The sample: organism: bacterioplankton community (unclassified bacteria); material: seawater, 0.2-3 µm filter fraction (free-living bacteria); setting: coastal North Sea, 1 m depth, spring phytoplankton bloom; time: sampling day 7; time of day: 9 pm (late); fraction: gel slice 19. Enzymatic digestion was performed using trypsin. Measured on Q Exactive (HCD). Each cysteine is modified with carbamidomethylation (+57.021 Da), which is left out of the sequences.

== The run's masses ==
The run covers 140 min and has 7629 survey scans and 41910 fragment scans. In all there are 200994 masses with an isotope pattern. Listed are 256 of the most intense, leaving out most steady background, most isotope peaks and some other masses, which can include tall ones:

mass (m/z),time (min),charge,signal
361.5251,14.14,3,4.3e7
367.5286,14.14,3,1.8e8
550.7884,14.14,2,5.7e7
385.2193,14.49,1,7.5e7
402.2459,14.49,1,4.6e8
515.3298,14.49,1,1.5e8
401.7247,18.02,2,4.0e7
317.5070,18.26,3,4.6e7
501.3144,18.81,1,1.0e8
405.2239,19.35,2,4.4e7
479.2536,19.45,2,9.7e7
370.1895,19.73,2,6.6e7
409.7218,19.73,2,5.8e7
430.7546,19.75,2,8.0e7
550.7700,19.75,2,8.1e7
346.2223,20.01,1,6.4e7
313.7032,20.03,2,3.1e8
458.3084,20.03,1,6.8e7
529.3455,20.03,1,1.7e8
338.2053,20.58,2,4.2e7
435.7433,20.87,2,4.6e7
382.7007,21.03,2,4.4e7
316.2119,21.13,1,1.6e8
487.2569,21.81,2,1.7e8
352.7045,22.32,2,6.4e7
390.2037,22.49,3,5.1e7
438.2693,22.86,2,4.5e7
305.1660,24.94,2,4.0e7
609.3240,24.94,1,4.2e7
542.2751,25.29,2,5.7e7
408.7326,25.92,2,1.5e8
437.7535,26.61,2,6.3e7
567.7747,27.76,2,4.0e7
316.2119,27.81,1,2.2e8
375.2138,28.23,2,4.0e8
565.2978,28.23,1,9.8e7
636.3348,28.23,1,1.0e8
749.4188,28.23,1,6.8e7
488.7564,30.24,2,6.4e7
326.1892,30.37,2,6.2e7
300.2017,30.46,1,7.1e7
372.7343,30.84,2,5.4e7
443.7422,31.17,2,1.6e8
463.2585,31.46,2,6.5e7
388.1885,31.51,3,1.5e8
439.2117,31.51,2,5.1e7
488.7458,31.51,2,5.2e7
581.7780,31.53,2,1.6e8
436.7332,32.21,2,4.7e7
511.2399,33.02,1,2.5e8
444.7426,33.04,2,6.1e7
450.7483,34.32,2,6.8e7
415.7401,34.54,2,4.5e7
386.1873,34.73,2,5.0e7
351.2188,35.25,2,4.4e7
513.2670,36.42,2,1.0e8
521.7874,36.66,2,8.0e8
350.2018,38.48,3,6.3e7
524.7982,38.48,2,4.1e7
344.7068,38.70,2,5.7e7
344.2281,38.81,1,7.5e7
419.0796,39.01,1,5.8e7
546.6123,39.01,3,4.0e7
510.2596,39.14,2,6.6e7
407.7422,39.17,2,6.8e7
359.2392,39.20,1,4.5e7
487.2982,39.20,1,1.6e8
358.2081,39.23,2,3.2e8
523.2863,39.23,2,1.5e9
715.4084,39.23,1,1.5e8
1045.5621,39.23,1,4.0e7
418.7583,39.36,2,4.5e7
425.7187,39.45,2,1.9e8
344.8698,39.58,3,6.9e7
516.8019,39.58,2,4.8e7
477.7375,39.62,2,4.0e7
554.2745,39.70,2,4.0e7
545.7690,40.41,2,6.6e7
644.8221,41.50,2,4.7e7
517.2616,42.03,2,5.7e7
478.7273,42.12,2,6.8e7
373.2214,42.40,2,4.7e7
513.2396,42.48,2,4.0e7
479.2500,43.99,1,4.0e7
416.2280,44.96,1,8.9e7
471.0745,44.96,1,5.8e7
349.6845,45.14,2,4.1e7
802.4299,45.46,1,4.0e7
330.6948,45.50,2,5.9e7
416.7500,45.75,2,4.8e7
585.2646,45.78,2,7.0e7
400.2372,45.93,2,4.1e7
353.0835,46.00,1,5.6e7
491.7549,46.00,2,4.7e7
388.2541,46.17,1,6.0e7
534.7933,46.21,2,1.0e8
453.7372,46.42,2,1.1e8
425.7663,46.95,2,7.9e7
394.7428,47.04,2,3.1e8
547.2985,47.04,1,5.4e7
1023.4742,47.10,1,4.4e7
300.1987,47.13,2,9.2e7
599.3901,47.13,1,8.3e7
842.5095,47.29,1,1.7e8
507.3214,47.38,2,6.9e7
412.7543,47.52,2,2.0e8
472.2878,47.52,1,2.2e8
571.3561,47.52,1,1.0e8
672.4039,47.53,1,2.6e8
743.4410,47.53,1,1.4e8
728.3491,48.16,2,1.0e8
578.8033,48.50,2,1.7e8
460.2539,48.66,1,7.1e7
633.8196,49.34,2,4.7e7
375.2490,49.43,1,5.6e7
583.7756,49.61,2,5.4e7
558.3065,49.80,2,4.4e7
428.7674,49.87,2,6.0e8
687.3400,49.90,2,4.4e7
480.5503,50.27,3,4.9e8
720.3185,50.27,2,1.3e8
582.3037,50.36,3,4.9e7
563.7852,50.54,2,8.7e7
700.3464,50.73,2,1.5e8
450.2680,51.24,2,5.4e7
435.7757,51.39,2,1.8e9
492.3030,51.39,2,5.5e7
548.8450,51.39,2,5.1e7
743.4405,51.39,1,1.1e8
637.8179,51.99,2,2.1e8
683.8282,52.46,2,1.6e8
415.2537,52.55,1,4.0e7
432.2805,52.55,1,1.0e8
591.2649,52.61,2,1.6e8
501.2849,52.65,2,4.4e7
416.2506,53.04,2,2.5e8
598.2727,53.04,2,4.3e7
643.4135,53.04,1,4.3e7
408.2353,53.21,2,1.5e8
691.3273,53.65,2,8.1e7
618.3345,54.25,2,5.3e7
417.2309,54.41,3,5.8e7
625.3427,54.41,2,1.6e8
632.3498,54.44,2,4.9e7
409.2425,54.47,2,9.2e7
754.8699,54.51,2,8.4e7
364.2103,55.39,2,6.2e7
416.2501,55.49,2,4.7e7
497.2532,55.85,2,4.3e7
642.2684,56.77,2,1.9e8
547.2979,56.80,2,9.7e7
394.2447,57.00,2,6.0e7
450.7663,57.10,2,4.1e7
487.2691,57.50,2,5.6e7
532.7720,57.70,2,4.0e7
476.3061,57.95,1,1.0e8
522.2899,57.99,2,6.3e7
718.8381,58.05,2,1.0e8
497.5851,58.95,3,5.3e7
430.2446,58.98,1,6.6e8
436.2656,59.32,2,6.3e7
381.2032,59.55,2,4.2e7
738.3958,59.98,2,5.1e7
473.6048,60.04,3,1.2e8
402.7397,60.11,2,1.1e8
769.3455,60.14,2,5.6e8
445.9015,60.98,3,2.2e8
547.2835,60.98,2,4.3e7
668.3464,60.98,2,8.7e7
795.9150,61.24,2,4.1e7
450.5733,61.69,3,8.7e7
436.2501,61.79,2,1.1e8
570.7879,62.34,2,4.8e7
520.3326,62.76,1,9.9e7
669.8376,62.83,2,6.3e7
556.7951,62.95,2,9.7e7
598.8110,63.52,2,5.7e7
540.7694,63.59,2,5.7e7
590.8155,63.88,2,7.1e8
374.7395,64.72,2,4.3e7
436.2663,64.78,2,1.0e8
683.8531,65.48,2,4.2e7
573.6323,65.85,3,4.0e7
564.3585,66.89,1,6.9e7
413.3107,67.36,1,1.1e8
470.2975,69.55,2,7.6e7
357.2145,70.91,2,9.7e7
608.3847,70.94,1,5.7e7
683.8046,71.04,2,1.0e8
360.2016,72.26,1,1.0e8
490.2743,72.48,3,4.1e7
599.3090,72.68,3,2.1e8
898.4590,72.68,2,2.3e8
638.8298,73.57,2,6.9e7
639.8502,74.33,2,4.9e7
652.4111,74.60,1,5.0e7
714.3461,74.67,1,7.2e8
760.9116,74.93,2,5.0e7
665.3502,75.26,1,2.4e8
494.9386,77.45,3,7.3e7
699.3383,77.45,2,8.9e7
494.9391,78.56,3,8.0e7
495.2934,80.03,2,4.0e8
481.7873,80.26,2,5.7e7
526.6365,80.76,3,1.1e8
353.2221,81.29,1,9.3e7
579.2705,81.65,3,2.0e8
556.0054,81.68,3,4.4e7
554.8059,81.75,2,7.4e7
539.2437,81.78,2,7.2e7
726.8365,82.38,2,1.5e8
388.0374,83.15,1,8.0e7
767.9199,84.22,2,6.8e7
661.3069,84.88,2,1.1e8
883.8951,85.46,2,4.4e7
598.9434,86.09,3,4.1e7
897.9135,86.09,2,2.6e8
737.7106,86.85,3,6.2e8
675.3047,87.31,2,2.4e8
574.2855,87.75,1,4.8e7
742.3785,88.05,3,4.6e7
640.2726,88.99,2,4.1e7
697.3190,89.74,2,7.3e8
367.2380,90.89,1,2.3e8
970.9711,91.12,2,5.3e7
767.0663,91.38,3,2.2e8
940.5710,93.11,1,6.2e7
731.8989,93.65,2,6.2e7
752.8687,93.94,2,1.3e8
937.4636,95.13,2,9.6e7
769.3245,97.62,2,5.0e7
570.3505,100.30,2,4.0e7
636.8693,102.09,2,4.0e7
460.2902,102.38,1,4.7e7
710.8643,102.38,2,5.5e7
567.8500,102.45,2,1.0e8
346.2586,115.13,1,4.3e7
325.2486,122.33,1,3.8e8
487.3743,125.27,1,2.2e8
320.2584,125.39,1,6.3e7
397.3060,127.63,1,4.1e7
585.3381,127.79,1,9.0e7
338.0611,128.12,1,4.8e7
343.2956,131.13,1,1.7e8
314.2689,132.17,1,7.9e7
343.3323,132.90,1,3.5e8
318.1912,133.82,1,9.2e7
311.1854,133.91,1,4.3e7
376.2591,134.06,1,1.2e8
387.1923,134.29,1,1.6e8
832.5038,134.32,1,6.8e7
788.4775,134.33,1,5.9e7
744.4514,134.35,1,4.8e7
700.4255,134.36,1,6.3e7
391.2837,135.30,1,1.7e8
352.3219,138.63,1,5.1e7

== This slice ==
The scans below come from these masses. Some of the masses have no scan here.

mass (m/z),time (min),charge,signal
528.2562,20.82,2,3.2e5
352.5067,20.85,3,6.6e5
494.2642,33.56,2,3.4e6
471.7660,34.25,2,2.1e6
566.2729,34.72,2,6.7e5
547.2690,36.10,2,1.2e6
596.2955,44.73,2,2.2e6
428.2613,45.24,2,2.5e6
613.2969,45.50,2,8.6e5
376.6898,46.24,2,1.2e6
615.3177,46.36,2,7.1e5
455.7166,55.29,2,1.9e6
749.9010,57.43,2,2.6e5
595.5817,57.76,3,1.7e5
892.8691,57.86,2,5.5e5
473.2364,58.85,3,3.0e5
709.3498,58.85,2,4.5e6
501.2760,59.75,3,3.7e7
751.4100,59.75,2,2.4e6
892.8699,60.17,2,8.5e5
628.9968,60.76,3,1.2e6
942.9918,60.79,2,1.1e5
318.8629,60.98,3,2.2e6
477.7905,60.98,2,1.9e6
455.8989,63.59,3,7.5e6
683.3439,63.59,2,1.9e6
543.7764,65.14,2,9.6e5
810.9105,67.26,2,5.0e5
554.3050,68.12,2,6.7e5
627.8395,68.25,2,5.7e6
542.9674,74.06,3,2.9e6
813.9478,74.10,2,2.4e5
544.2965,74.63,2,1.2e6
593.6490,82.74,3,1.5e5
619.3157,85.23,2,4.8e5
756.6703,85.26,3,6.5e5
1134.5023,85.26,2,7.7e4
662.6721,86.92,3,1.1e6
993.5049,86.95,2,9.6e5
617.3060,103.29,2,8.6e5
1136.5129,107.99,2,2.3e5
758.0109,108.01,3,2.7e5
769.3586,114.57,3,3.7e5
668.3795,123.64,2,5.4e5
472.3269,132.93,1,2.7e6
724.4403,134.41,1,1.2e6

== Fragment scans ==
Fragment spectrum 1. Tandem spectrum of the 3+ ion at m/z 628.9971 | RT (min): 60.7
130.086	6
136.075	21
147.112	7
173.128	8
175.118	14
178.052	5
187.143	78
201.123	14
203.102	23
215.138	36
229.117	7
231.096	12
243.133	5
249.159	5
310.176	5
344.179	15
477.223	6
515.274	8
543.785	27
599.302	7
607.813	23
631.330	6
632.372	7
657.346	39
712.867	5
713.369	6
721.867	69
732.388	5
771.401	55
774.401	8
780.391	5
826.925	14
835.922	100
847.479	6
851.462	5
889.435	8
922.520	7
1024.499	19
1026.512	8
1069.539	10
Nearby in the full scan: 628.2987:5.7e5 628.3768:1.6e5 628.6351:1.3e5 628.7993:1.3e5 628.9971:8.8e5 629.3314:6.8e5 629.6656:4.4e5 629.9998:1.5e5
ID: TLEVEVQGPGSGRESALR (confidence 90%)
Peak identities:
y1	175.118
a2	187.143
int(EV-28)	201.123
b2	215.138
int(EV)	229.117
int(LE)	243.133
b3	344.179
y10^2	515.274
y11^2	543.785
y12-17^2	599.302
y12^2	607.813
y13^2	657.346
y14-18^2	712.867
y14-18^2 isotope	713.369
y14^2	721.867
y15^2	771.401
y16-18^2	826.925
y16^2	835.922
y11-17	1069.539

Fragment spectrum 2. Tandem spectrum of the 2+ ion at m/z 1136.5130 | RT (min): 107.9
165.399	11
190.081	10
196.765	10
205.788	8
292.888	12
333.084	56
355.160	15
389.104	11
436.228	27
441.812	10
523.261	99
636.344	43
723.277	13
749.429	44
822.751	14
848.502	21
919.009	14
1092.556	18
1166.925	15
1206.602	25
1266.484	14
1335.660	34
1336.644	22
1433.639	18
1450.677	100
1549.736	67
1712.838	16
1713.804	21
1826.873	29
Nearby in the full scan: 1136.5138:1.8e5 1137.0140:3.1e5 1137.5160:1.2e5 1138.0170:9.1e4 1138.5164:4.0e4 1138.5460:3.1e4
ID: DGCLNYVDENDEVLISGFGR (confidence 99%)
Peak identities:
b3	333.084
y4	436.228
y5	523.261
y6	636.344
b6	723.277
y7	749.429
y8	848.502
y10	1092.556
y11	1206.602
y12	1335.660
y13-17	1433.639
y13	1450.677
y14	1549.736
y15	1712.838
y16	1826.873

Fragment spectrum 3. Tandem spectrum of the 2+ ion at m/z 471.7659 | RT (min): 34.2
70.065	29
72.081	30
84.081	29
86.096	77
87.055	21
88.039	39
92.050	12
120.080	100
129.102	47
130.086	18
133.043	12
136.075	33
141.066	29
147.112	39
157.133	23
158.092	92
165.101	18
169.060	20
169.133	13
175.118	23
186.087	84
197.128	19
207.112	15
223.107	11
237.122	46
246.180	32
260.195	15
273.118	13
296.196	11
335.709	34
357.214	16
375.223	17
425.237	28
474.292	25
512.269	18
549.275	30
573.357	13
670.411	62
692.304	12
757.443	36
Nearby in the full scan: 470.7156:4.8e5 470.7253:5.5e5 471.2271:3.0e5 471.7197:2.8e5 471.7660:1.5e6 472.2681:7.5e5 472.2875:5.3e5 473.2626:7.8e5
ID: NASPVVEVK (confidence 99%)
Peak identities:
imm(P)	70.065
imm(V)	72.081
imm(K-17)	84.081
a1	87.055
y1-18	129.102
y1-17	130.086
y1	147.112
a2	158.092
b2-17	169.060
int(PV-28)	169.133
b2	186.087
int(PV)	197.128
y2	246.180
b3	273.118
int(PVV)	296.196
y6^2	335.709
y3-18	357.214
y3	375.223
int(PVVE)	425.237
y4	474.292
y5	573.357
y6	670.411
y7	757.443

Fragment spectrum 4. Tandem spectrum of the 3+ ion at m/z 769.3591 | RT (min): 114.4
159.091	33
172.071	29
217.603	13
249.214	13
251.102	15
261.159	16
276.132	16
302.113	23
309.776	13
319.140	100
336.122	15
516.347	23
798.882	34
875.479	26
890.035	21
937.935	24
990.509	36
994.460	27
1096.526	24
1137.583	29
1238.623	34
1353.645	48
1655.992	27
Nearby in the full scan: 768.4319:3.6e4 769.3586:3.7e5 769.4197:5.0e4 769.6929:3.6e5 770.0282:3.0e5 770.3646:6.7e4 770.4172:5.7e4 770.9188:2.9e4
ID: no confident match

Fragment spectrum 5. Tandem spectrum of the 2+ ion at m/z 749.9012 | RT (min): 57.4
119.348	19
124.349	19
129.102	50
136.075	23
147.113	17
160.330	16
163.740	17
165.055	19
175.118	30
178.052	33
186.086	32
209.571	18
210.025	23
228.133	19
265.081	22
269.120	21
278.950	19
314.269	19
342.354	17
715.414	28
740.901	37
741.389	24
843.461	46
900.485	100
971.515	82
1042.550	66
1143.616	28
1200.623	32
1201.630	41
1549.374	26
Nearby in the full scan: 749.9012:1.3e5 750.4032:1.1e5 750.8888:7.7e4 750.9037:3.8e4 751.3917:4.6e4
ID: IGQGTAAGQAVEGIAR (confidence 99%)
Peak identities:
y1	175.118
int(GQ)	186.086
y7	715.414
prec-18^2	740.901
prec-17^2	741.389
y8	843.461
y9	900.485
y10	971.515
y11	1042.550
y12	1143.616
y13	1200.623
y13 isotope	1201.630

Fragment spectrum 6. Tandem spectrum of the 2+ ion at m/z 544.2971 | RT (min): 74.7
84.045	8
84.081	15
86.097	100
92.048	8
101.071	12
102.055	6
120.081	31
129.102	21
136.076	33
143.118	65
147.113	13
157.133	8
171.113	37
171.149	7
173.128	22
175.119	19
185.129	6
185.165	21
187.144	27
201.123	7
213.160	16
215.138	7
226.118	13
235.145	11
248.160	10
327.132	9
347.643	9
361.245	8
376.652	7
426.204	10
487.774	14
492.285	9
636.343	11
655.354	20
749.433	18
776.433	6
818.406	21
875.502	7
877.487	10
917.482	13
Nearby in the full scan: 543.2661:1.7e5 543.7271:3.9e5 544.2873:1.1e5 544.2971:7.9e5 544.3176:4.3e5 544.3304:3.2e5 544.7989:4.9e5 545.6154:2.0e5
ID: AVVYYMLTK (confidence 99%)
Peak identities:
imm(K-17)	84.081
imm(L/I)	86.097
y1-18	129.102
imm(Y)	136.076
a2	143.118
y1	147.113
b2	171.113
int(LT-28)	187.144
int(LT)	215.138
y2	248.160
int(YY)	327.132
y3	361.245
int(VYY)	426.204
y4	492.285
y5	655.354
y6	818.406
y7	917.482

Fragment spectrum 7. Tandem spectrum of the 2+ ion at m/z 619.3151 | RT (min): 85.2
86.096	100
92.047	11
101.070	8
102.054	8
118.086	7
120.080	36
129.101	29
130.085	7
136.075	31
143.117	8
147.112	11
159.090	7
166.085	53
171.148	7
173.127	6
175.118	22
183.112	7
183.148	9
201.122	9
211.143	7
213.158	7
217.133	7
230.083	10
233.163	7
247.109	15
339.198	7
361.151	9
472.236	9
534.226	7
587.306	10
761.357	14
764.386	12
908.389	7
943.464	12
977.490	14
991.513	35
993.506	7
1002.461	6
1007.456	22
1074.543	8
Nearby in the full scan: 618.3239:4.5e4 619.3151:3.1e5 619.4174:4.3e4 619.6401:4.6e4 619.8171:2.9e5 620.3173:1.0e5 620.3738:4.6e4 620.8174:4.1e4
ID: VM[+15.9949]NLDRFDLV (confidence 99%)
Peak identities:
imm(L/I)	86.096
y1	118.086
imm(F)	120.080
b2-64	183.112
y2-18	213.158
b2	247.109
b3	361.151
int(DRFD)	534.226
y6	764.386
y8	991.513
b8	1007.456
y9-64	1074.543

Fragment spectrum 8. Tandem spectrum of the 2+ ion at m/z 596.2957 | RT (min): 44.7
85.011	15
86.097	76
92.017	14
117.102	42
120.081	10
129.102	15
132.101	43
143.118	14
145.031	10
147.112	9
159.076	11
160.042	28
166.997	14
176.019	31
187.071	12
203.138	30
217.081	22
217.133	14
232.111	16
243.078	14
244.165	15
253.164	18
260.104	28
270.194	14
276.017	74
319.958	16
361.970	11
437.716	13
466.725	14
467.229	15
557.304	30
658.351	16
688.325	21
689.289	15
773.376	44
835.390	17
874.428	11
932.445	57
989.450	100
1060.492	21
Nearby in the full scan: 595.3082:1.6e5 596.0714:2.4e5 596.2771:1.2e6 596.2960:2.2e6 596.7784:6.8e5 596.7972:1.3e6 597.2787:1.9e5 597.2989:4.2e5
ID: IRTGETDTDAL (confidence 99%)
Peak identities:
imm(L/I)	86.097
y1	132.101
int(TG)	159.076
int(GE)	187.071
y2	203.138
int(TD)	217.081
b2-17	253.164
b2	270.194
b8^2	437.716
b5	557.304
b6	658.351
b7	773.376
b8	874.428
b9	989.450
b10	1060.492

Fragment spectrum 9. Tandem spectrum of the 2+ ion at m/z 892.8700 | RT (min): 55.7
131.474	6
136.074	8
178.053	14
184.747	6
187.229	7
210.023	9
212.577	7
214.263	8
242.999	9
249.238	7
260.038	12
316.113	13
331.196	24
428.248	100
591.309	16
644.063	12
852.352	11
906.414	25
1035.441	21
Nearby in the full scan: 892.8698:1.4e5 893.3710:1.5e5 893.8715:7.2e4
ID: EAEDM[+15.9949]TWEGEYPPSK (confidence 90%)
Peak identities:
imm(Y)	136.074
int(AED)	316.113
y3	331.196
y4	428.248
y5	591.309
y8	906.414

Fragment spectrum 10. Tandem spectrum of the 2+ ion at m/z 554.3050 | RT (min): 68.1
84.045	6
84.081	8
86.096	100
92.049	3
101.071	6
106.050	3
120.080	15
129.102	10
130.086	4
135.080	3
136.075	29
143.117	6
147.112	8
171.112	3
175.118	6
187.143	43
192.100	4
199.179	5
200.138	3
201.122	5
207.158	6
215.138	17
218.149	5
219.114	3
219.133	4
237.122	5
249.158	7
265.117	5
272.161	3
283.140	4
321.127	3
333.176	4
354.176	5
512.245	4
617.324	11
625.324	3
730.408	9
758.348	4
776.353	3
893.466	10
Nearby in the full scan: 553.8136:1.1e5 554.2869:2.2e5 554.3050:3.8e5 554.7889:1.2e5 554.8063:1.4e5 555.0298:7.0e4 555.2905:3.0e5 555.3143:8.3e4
ID: TLYLGNIDAK (confidence 50%); or TLYLGNLDAK (confidence 50%)
Mass alone cannot separate the I and L versions.
Peak identities, taking the likeliest candidate:
imm(K-17)	84.081
imm(L/I)	86.096
y1-18	129.102
y1-17	130.086
imm(Y)	136.075
int(LG-28)	143.117
y1	147.112
int(LG)	171.112
a2	187.143
y2-18	200.138
y2-17	201.122
b2	215.138
y2	218.149
y3	333.176
y6	617.324
y7	730.408
y8	893.466

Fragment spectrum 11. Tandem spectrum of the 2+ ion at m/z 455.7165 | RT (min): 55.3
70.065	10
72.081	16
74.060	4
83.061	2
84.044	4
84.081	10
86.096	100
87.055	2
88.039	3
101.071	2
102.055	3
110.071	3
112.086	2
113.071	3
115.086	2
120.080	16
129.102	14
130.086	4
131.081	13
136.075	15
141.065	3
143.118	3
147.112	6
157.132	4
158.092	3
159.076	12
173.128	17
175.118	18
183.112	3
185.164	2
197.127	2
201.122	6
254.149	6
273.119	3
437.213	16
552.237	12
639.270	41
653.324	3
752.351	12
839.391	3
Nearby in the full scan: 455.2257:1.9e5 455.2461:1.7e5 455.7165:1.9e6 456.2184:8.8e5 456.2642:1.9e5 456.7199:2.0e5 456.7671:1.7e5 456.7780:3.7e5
ID: ASLSDFDR (confidence 99%)
Peak identities:
imm(L/I)	86.096
imm(D)	88.039
imm(R-17)	112.086
imm(F)	120.080
a2	131.081
b2-18	141.065
y1-17	158.092
b2	159.076
int(SL-28)	173.128
y1	175.118
int(SL-18)	183.112
int(SL)	201.122
b3-18	254.149
y2-17	273.119
y3	437.213
y4	552.237
y5	639.270
y6	752.351
y7	839.391

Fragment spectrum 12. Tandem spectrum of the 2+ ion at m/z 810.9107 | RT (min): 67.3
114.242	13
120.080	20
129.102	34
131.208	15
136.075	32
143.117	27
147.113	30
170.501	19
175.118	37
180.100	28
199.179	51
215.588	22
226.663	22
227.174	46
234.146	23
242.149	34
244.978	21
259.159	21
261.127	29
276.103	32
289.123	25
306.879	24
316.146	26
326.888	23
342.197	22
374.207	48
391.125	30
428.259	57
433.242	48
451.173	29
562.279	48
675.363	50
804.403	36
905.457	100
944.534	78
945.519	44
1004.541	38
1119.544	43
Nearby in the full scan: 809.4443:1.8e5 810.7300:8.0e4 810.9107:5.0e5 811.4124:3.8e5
ID: LIM[+15.9949]QDVTELETANK (confidence 99%)
Peak identities:
y1-18	129.102
y1	147.113
a2	199.179
b2	227.174
int(IM[+15.9949])	261.127
int(DVT)	316.146
b3	374.207
int(M[+15.9949]QD)	391.125
y4	433.242
y5	562.279
y6	675.363
y7	804.403
y8	905.457
y9	1004.541
y10	1119.544

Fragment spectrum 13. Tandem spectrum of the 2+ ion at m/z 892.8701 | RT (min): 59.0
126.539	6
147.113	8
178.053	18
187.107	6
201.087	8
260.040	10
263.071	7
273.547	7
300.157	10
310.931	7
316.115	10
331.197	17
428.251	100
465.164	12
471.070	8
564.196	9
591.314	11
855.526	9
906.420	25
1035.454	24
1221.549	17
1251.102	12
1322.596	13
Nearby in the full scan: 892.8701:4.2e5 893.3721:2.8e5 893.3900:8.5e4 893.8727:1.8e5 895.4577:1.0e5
The same precursor as scan 9, but 3 min later. The peaks in common include that scan's y3, y4, y5 and y8.
ID: EAEDM[+15.9949]TWEGEYPPSK (confidence 90%)
Peak identities:
y1	147.113
b2	201.087
int(DM[+15.9949])	263.071
int(AED)	316.115
y3	331.197
y4	428.251
y5	591.314
y8	906.420

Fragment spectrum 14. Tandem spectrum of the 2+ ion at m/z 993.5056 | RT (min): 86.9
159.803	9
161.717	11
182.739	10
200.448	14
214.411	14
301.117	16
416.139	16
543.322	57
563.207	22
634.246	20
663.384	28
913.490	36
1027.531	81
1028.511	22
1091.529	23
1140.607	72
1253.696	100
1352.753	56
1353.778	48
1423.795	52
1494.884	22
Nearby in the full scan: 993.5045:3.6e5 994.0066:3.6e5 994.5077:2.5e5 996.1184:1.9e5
ID: FDDNAAVILNAQNAPVGTR (confidence 90%)
Peak identities:
int(DDNA)	416.139
b5	563.207
b6	634.246
y9	913.490
y10	1027.531
y11	1140.607
y12	1253.696
y13	1352.753
y14	1423.795

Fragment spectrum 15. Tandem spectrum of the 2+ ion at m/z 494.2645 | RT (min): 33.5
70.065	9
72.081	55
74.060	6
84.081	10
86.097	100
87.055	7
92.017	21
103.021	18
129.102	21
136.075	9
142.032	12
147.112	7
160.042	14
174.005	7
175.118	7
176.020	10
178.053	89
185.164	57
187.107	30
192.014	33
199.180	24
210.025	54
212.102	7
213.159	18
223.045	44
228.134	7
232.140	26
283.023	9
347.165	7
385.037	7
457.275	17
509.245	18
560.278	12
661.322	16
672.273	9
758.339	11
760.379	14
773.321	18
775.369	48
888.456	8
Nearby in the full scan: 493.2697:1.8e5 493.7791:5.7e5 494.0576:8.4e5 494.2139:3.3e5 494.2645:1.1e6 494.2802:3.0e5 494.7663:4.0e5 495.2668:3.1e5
ID: VLNTNVDGR (confidence 99%)
Peak identities:
imm(V)	72.081
imm(T)	74.060
imm(L/I)	86.097
imm(N)	87.055
y1	175.118
a2	185.164
b2	213.159
int(LN)	228.134
y2	232.140
y3	347.165
y5	560.278
y6	661.322
y7-17	758.339
y7	775.369
y8	888.456

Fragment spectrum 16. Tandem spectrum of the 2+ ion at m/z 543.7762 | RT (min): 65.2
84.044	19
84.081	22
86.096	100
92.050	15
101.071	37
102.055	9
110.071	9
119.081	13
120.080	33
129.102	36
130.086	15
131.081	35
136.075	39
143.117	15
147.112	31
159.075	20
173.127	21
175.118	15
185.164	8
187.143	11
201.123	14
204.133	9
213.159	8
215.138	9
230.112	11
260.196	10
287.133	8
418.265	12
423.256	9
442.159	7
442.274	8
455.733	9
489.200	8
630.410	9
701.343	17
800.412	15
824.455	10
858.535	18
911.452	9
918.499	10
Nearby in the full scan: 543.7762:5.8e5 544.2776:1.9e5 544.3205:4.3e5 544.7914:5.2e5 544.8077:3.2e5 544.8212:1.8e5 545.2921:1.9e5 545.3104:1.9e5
ID: SAQVYDYLK (confidence 99%)
Peak identities:
imm(Q-17)	84.044
imm(K-17)	84.081
imm(L/I)	86.096
imm(Q)	101.071
y1-18	129.102
y1-17	130.086
a2	131.081
imm(Y)	136.075
y1	147.112
b2	159.075
y2	260.196
b3	287.133
y3	423.256
int(YDY)	442.159
y7-18^2	455.733
y5	701.343
y6	800.412
y7-17	911.452

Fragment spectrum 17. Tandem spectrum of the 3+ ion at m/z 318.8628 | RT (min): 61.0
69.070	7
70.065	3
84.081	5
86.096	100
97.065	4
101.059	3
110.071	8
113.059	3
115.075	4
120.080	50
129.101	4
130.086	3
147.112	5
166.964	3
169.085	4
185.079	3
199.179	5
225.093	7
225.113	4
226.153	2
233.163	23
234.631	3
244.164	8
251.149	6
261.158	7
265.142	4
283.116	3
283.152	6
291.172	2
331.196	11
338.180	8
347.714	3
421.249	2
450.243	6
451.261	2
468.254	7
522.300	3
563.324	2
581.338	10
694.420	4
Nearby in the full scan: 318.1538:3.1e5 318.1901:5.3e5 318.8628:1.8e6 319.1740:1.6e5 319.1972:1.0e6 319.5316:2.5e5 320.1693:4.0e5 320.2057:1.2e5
ID: IFLIHSPK (confidence 99%)
Peak identities:
imm(P)	70.065
imm(K-17)	84.081
imm(L/I)	86.096
imm(H)	110.071
imm(F)	120.080
y1-18	129.101
y1-17	130.086
y1	147.112
y2-18	226.153
a2	233.163
y4^2	234.631
y2	244.164
int(IH)	251.149
b2	261.158
y5^2	291.172
y3	331.196
int(IHS)	338.180
y6^2	347.714
y7^2	421.249
y4-18	450.243
int(LIHS)	451.261
y4	468.254
y5-18	563.324
y5	581.338
y6	694.420

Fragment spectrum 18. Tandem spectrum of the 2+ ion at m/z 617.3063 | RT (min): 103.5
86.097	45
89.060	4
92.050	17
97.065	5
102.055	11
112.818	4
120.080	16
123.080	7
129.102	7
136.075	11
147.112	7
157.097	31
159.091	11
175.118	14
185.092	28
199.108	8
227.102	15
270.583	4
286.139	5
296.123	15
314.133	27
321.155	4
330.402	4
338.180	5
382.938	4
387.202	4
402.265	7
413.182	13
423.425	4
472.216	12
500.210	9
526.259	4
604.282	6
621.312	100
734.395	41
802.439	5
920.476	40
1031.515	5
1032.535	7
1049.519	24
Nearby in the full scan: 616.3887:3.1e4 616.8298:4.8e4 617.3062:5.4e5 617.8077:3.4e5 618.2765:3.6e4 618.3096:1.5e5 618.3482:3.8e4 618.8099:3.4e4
ID: SPEWLPWYR (confidence 99%)
Peak identities:
imm(L/I)	86.097
imm(E)	102.055
imm(Y)	136.075
a2	157.097
imm(W)	159.091
y1	175.118
b2	185.092
int(PE-28)	199.108
int(PE)	227.102
a3	286.139
b3-18	296.123
b3	314.133
y2-17	321.155
y2	338.180
int(PEW)	413.182
a4	472.216
b4	500.210
y4-17	604.282
y4	621.312
y5	734.395
y6	920.476
y7-18	1031.515
y7	1049.519

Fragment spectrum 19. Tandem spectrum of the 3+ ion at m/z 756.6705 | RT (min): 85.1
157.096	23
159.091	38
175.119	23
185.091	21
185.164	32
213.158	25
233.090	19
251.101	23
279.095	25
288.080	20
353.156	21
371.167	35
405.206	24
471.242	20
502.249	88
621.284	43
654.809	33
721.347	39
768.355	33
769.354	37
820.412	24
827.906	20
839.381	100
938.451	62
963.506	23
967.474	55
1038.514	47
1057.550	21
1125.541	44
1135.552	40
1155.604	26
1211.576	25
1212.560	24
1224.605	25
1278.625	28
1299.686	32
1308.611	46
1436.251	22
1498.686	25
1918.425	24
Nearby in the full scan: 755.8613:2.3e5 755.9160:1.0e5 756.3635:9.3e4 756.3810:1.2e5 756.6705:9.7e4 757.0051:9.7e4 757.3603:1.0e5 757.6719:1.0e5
ID: YDGDYGVGYFGTDIKDPEEK (confidence 90%)
Peak identities:
a2	251.101
b2	279.095
y3	405.206
y4	502.249
y12^2	721.347
y15^2	827.906
y11	1278.625
y13	1498.686

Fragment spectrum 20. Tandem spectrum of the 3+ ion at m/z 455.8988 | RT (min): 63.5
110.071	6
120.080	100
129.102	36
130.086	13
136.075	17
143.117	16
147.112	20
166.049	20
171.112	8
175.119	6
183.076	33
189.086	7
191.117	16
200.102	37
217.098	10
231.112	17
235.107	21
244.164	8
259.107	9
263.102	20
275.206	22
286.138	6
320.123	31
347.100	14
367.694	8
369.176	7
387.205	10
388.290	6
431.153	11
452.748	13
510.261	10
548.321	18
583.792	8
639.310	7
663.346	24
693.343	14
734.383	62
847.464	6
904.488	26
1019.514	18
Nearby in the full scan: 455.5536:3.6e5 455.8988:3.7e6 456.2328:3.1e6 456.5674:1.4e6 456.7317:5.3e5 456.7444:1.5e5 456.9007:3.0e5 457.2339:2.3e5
ID: AQFN[+0.9840]GLADCLKK (confidence 99%)
Peak identities:
imm(F)	120.080
y1-18	129.102
y1-17	130.086
int(GL-28)	143.117
y1	147.112
int(GL)	171.112
b2-17	183.076
b2	200.102
int(FN[+0.9840]-28)	235.107
int(FN[+0.9840])	263.102
y2	275.206
int(N[+0.9840]GL)	286.138
int(FN[+0.9840]G)	320.123
int(ADC)	347.100
y6^2	367.694
y3	388.290
y8^2	452.748
y9^2	510.261
y4	548.321
y10^2	583.792
y11-17^2	639.310
y5	663.346
y6	734.383
y7	847.464
y8	904.488
y9	1019.514

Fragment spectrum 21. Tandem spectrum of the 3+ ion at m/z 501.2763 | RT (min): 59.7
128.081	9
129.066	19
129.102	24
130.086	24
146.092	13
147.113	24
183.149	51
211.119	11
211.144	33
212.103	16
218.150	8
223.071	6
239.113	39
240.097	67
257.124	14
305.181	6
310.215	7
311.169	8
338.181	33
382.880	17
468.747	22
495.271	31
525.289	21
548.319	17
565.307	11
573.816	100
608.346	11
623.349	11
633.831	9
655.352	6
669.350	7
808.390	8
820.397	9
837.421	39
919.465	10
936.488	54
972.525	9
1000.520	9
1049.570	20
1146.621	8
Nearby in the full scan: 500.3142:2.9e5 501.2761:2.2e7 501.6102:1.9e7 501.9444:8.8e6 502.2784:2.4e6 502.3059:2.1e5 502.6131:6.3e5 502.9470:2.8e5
ID: QQVPLVNDRFSAK (confidence 99%)
Peak identities:
y1-18	129.102
y1-17	130.086
y1	147.113
int(PL-28)	183.149
int(PL)	211.144
y2	218.150
b2-18	239.113
b2-17	240.097
b2	257.124
y3	305.181
b3-18	338.181
y10^3	382.880
y8^2	468.747
prec-18^3	495.271
y9^2	525.289
b5-18	548.319
y10-17^2	565.307
y10^2	573.816
y5	608.346
y11^2	623.349
b11-18^2	633.831
b12-18^2	669.350
y7-17	820.397
y7	837.421
y8-17	919.465
y8	936.488
y9	1049.570
y10	1146.621

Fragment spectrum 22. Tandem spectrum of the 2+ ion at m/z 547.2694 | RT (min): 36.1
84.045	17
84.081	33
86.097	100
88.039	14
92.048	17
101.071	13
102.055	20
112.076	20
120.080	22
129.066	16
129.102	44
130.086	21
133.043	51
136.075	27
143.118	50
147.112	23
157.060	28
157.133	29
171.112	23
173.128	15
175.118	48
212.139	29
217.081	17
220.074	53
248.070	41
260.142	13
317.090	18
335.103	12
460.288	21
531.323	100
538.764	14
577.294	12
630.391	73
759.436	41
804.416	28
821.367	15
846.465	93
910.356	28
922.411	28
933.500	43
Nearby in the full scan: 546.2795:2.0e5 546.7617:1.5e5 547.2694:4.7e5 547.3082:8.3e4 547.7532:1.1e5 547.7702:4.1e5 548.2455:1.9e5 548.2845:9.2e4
ID: CSSEVATAIR (confidence 99%)
Peak identities:
imm(E-18)	84.045
imm(L/I)	86.097
imm(E)	102.055
a1	133.043
int(VA-28)	143.118
int(VA)	171.112
y1	175.118
int(SE)	217.081
a2	220.074
b2	248.070
b3-18	317.090
b3	335.103
y4	460.288
y5	531.323
prec-17^2	538.764
y6	630.391
y7	759.436
y8	846.465
y9	933.500

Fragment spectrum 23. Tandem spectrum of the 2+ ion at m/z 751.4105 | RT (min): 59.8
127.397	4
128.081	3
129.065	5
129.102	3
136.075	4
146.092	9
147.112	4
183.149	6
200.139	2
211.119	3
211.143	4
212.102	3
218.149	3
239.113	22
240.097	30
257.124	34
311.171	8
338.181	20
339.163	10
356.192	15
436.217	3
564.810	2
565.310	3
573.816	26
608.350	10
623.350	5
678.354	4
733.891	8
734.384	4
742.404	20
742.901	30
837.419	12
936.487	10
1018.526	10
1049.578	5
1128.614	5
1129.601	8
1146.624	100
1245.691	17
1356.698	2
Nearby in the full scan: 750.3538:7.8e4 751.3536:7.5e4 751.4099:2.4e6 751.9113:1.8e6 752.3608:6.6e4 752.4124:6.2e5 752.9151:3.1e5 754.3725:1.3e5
The same neutral mass as scan 21, in a different charge state and at about the same time. Recurring here: scan 21's y2, y5, y7, y8, y9, y10, y10^2 and y11^2.
ID: QQVPLVNDRFSAK (confidence 99%)
Peak identities:
y1-18	129.102
y1	147.112
int(PL-28)	183.149
y2-18	200.139
int(PL)	211.143
y2	218.149
b2-18	239.113
b2-17	240.097
b2	257.124
b3-18	338.181
b3-17	339.163
b3	356.192
b4-17	436.217
y10-18^2	564.810
y10-18^2 isotope	565.310
y10^2	573.816
y5	608.350
y11^2	623.350
b12^2	678.354
prec-18^2	742.404
prec-17^2	742.901
y7	837.419
y8	936.487
y9	1049.578
y10-18	1128.614
y10-17	1129.601
y10	1146.624
y11	1245.691

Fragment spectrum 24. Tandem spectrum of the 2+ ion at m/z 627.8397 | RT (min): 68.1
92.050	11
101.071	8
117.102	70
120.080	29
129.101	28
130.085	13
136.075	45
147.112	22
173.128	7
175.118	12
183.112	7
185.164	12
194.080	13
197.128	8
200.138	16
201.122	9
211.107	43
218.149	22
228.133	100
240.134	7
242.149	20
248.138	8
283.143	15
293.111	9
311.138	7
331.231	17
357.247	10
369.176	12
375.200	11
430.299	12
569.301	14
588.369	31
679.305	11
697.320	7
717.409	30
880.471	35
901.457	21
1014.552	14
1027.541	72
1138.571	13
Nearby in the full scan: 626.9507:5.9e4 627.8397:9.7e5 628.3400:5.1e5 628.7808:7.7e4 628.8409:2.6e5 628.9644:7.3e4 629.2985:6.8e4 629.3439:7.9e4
ID: VQFYEGTVIAK (confidence 99%)
Peak identities:
imm(Q)	101.071
imm(F)	120.080
y1-18	129.101
y1-17	130.085
imm(Y)	136.075
y1	147.112
a2	200.138
y2-17	201.122
b2-17	211.107
y2	218.149
b2	228.133
int(FY-28)	283.143
int(YE)	293.111
int(FY)	311.138
y3	331.231
b3	375.200
y4	430.299
y10-18^2	569.301
y6	588.369
y7	717.409
y8	880.471
y9	1027.541
y10-17	1138.571

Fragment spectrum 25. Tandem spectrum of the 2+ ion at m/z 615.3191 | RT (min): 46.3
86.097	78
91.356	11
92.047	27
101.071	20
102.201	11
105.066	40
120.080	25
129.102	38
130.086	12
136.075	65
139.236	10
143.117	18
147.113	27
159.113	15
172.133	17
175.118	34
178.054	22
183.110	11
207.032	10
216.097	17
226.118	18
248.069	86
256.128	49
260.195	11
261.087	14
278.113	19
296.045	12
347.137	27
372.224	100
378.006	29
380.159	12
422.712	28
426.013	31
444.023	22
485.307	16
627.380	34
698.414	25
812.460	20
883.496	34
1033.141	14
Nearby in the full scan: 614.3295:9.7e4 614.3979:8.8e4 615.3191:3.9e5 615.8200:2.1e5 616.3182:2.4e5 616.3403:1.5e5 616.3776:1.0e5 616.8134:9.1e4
ID: SCVANAAALPGAK (confidence 99%)
Peak identities:
imm(L/I)	86.097
y1-18	129.102
y1-17	130.086
y1	147.113
int(PGA)	226.118
b2	248.069
b3	347.137
y4	372.224
y5	485.307
y7	627.380
y8	698.414
y9	812.460
y10	883.496

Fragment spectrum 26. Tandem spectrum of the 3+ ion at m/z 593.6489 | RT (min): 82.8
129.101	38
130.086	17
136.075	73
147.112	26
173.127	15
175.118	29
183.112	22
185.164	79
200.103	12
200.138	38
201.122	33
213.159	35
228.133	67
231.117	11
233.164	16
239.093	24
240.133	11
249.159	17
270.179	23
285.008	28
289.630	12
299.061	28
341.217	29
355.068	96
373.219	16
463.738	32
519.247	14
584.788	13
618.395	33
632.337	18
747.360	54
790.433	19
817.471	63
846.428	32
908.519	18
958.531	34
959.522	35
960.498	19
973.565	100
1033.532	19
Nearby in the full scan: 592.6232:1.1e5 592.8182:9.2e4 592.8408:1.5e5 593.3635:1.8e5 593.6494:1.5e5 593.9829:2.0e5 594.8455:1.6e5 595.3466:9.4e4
ID: no peptide assigned

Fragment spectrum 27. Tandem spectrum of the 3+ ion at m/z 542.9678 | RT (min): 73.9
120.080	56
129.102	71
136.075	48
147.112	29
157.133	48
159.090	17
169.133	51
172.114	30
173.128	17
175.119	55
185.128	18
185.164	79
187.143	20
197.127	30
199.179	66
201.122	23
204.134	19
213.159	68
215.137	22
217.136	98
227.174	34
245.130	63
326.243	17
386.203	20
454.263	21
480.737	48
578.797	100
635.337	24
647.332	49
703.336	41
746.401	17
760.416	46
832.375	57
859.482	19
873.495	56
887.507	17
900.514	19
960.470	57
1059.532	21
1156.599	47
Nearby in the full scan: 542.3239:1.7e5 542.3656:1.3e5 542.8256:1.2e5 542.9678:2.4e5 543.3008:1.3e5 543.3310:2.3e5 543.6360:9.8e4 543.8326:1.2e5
ID: MLIIPVKEGENIDR (confidence 98%)
Peak identities:
y1	175.119
a2	217.136
b2	245.130
y3-17	386.203
b8-17^2	454.263
y8^2	480.737
y10^2	578.797
y11^2	635.337
y6	703.336
y7	832.375
y8	960.470
y9	1059.532
y10	1156.599

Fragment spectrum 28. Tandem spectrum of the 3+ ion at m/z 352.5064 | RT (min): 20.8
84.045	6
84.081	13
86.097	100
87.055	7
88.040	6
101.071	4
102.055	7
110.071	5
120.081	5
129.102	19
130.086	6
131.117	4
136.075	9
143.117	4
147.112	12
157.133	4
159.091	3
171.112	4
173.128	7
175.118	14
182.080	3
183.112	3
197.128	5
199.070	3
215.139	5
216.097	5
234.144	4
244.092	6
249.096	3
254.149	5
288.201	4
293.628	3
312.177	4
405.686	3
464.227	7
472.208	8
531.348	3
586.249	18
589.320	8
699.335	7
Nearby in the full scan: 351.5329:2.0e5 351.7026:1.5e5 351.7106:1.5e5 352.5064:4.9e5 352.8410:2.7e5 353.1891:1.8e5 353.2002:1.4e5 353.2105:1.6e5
ID: LNEINCHR (confidence 90%)
Peak identities:
imm(E-18)	84.045
imm(L/I)	86.097
imm(N)	87.055
imm(E)	102.055
imm(H)	110.071
y1	175.118
int(NE-28)	216.097
int(NE)	244.092
y4^2	293.628
y2	312.177
y6-18^2	405.686
y3	472.208
y4	586.249
y5	699.335

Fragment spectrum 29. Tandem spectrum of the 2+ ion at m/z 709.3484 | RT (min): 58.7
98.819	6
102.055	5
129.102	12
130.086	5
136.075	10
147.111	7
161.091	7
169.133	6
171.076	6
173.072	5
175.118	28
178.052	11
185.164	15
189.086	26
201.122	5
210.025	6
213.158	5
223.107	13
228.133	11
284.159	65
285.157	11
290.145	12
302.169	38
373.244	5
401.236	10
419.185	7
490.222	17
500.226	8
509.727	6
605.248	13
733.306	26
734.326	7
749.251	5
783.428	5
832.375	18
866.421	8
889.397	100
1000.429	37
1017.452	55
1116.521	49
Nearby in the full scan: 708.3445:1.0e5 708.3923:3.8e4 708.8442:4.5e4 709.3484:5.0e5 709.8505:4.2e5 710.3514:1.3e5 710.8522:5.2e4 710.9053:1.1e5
ID: TSIVQGVQDAEDR (confidence 99%)
Peak identities:
imm(E)	102.055
a2	161.091
b2-18	171.076
y1	175.118
int(IV-28)	185.164
b2	189.086
int(SI)	201.122
int(IV)	213.158
int(VQ)	228.133
b3-18	284.159
int(VQG)	285.157
y2	290.145
b3	302.169
a4	373.244
b4	401.236
y3	419.185
y4	490.222
y9-18^2	500.226
y5	605.248
y6	733.306
y7	832.375
y8	889.397
y9-17	1000.429
y9	1017.452
y10	1116.521

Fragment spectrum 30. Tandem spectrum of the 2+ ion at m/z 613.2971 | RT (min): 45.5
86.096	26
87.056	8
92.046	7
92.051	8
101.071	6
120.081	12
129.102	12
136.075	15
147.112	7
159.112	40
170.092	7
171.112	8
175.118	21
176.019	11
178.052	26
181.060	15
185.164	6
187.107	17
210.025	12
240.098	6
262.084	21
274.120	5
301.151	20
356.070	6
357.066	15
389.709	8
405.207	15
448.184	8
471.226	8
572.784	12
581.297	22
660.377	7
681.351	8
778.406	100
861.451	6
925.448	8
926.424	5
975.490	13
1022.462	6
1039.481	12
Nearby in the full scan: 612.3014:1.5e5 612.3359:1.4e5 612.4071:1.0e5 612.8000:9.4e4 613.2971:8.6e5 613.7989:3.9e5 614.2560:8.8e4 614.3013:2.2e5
ID: SVNM[+15.9949]PYITER (confidence 99%)
Peak identities:
imm(L/I)	86.096
imm(N)	87.056
imm(Y)	136.075
a2	159.112
y1	175.118
b2	187.107
int(NM[+15.9949])	262.084
b3	301.151
y6^2	389.709
y3	405.207
b4	448.184
prec-64^2	581.297
y5	681.351
y6	778.406
y7	925.448
y8-64	975.490
y8-17	1022.462
y8	1039.481

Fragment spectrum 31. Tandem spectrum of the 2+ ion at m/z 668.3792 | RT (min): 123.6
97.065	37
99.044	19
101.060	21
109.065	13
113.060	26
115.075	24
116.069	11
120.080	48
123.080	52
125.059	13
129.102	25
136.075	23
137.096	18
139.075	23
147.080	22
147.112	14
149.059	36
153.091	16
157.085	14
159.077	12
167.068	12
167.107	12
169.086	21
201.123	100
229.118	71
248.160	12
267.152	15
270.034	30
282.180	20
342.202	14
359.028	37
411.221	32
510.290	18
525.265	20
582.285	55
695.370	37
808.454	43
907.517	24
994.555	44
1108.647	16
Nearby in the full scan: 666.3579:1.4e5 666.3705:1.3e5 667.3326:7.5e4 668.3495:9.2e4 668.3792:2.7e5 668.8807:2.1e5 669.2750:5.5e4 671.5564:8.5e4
ID: DILSVILGGYGTK (confidence 99%)
Peak identities:
y1-18	129.102
imm(Y)	136.075
y1	147.112
int(GT)	159.077
a2	201.123
b2	229.118
y2	248.160
b3	342.202
b4-18	411.221
b5-18	510.290
y5	525.265
y6	582.285
y7	695.370
y8	808.454
y9	907.517
y10	994.555

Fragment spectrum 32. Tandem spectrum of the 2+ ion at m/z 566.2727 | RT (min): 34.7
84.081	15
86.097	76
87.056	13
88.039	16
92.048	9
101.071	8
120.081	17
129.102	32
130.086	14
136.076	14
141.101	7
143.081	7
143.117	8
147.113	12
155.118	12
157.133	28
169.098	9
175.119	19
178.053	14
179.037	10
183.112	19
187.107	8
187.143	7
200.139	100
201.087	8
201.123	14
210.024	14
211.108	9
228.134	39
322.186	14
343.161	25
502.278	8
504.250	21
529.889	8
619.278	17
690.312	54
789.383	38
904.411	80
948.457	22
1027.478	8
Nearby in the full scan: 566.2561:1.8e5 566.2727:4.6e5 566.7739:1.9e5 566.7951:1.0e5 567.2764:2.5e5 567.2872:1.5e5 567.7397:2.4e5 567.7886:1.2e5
ID: NLDVADNSGAR (confidence 99%)
Peak identities:
imm(L/I)	86.097
a1	87.056
imm(D)	88.039
y1	175.119
a2	200.139
b2-17	211.108
b2	228.134
b3	343.161
y5	504.250
y6	619.278
y7	690.312
y8	789.383
y9	904.411

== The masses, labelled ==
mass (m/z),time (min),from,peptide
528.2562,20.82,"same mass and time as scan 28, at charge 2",LNEINCHR
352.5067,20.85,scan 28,LNEINCHR
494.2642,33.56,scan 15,VLNTNVDGR
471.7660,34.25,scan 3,NASPVVEVK
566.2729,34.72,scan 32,NLDVADNSGAR
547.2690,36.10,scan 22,CSSEVATAIR
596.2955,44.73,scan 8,IRTGETDTDAL
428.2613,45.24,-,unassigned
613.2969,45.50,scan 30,SVNM[+15.9949]PYITER
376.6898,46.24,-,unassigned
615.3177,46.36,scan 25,SCVANAAALPGAK
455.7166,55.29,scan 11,ASLSDFDR
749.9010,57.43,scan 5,IGQGTAAGQAVEGIAR
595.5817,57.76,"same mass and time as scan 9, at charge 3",EAEDM[+15.9949]TWEGEYPPSK
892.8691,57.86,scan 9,EAEDM[+15.9949]TWEGEYPPSK
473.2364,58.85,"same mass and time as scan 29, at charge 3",TSIVQGVQDAEDR
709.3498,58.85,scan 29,TSIVQGVQDAEDR
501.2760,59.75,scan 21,QQVPLVNDRFSAK
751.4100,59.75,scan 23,QQVPLVNDRFSAK
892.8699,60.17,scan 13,EAEDM[+15.9949]TWEGEYPPSK
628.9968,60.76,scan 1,TLEVEVQGPGSGRESALR
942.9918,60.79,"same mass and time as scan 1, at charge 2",TLEVEVQGPGSGRESALR
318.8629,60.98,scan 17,IFLIHSPK
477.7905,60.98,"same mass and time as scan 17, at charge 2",IFLIHSPK
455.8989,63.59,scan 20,AQFN[+0.9840]GLADCLKK
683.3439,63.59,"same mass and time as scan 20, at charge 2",AQFN[+0.9840]GLADCLKK
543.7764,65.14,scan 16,SAQVYDYLK
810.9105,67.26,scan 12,LIM[+15.9949]QDVTELETANK
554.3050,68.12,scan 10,TLYLGNIDAK (I or L uncertain)
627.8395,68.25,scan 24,VQFYEGTVIAK
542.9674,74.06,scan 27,MLIIPVKEGENIDR
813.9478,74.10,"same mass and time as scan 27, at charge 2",MLIIPVKEGENIDR
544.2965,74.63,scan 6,AVVYYMLTK
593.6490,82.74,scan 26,unassigned
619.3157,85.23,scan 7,VM[+15.9949]NLDRFDLV
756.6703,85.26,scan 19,YDGDYGVGYFGTDIKDPEEK
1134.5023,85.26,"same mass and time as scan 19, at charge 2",YDGDYGVGYFGTDIKDPEEK
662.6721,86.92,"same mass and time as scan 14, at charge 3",FDDNAAVILNAQNAPVGTR
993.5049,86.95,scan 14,FDDNAAVILNAQNAPVGTR
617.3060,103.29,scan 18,SPEWLPWYR
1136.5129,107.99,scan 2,DGCLNYVDENDEVLISGFGR
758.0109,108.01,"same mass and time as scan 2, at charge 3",DGCLNYVDENDEVLISGFGR
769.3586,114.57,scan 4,unassigned
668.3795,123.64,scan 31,DILSVILGGYGTK
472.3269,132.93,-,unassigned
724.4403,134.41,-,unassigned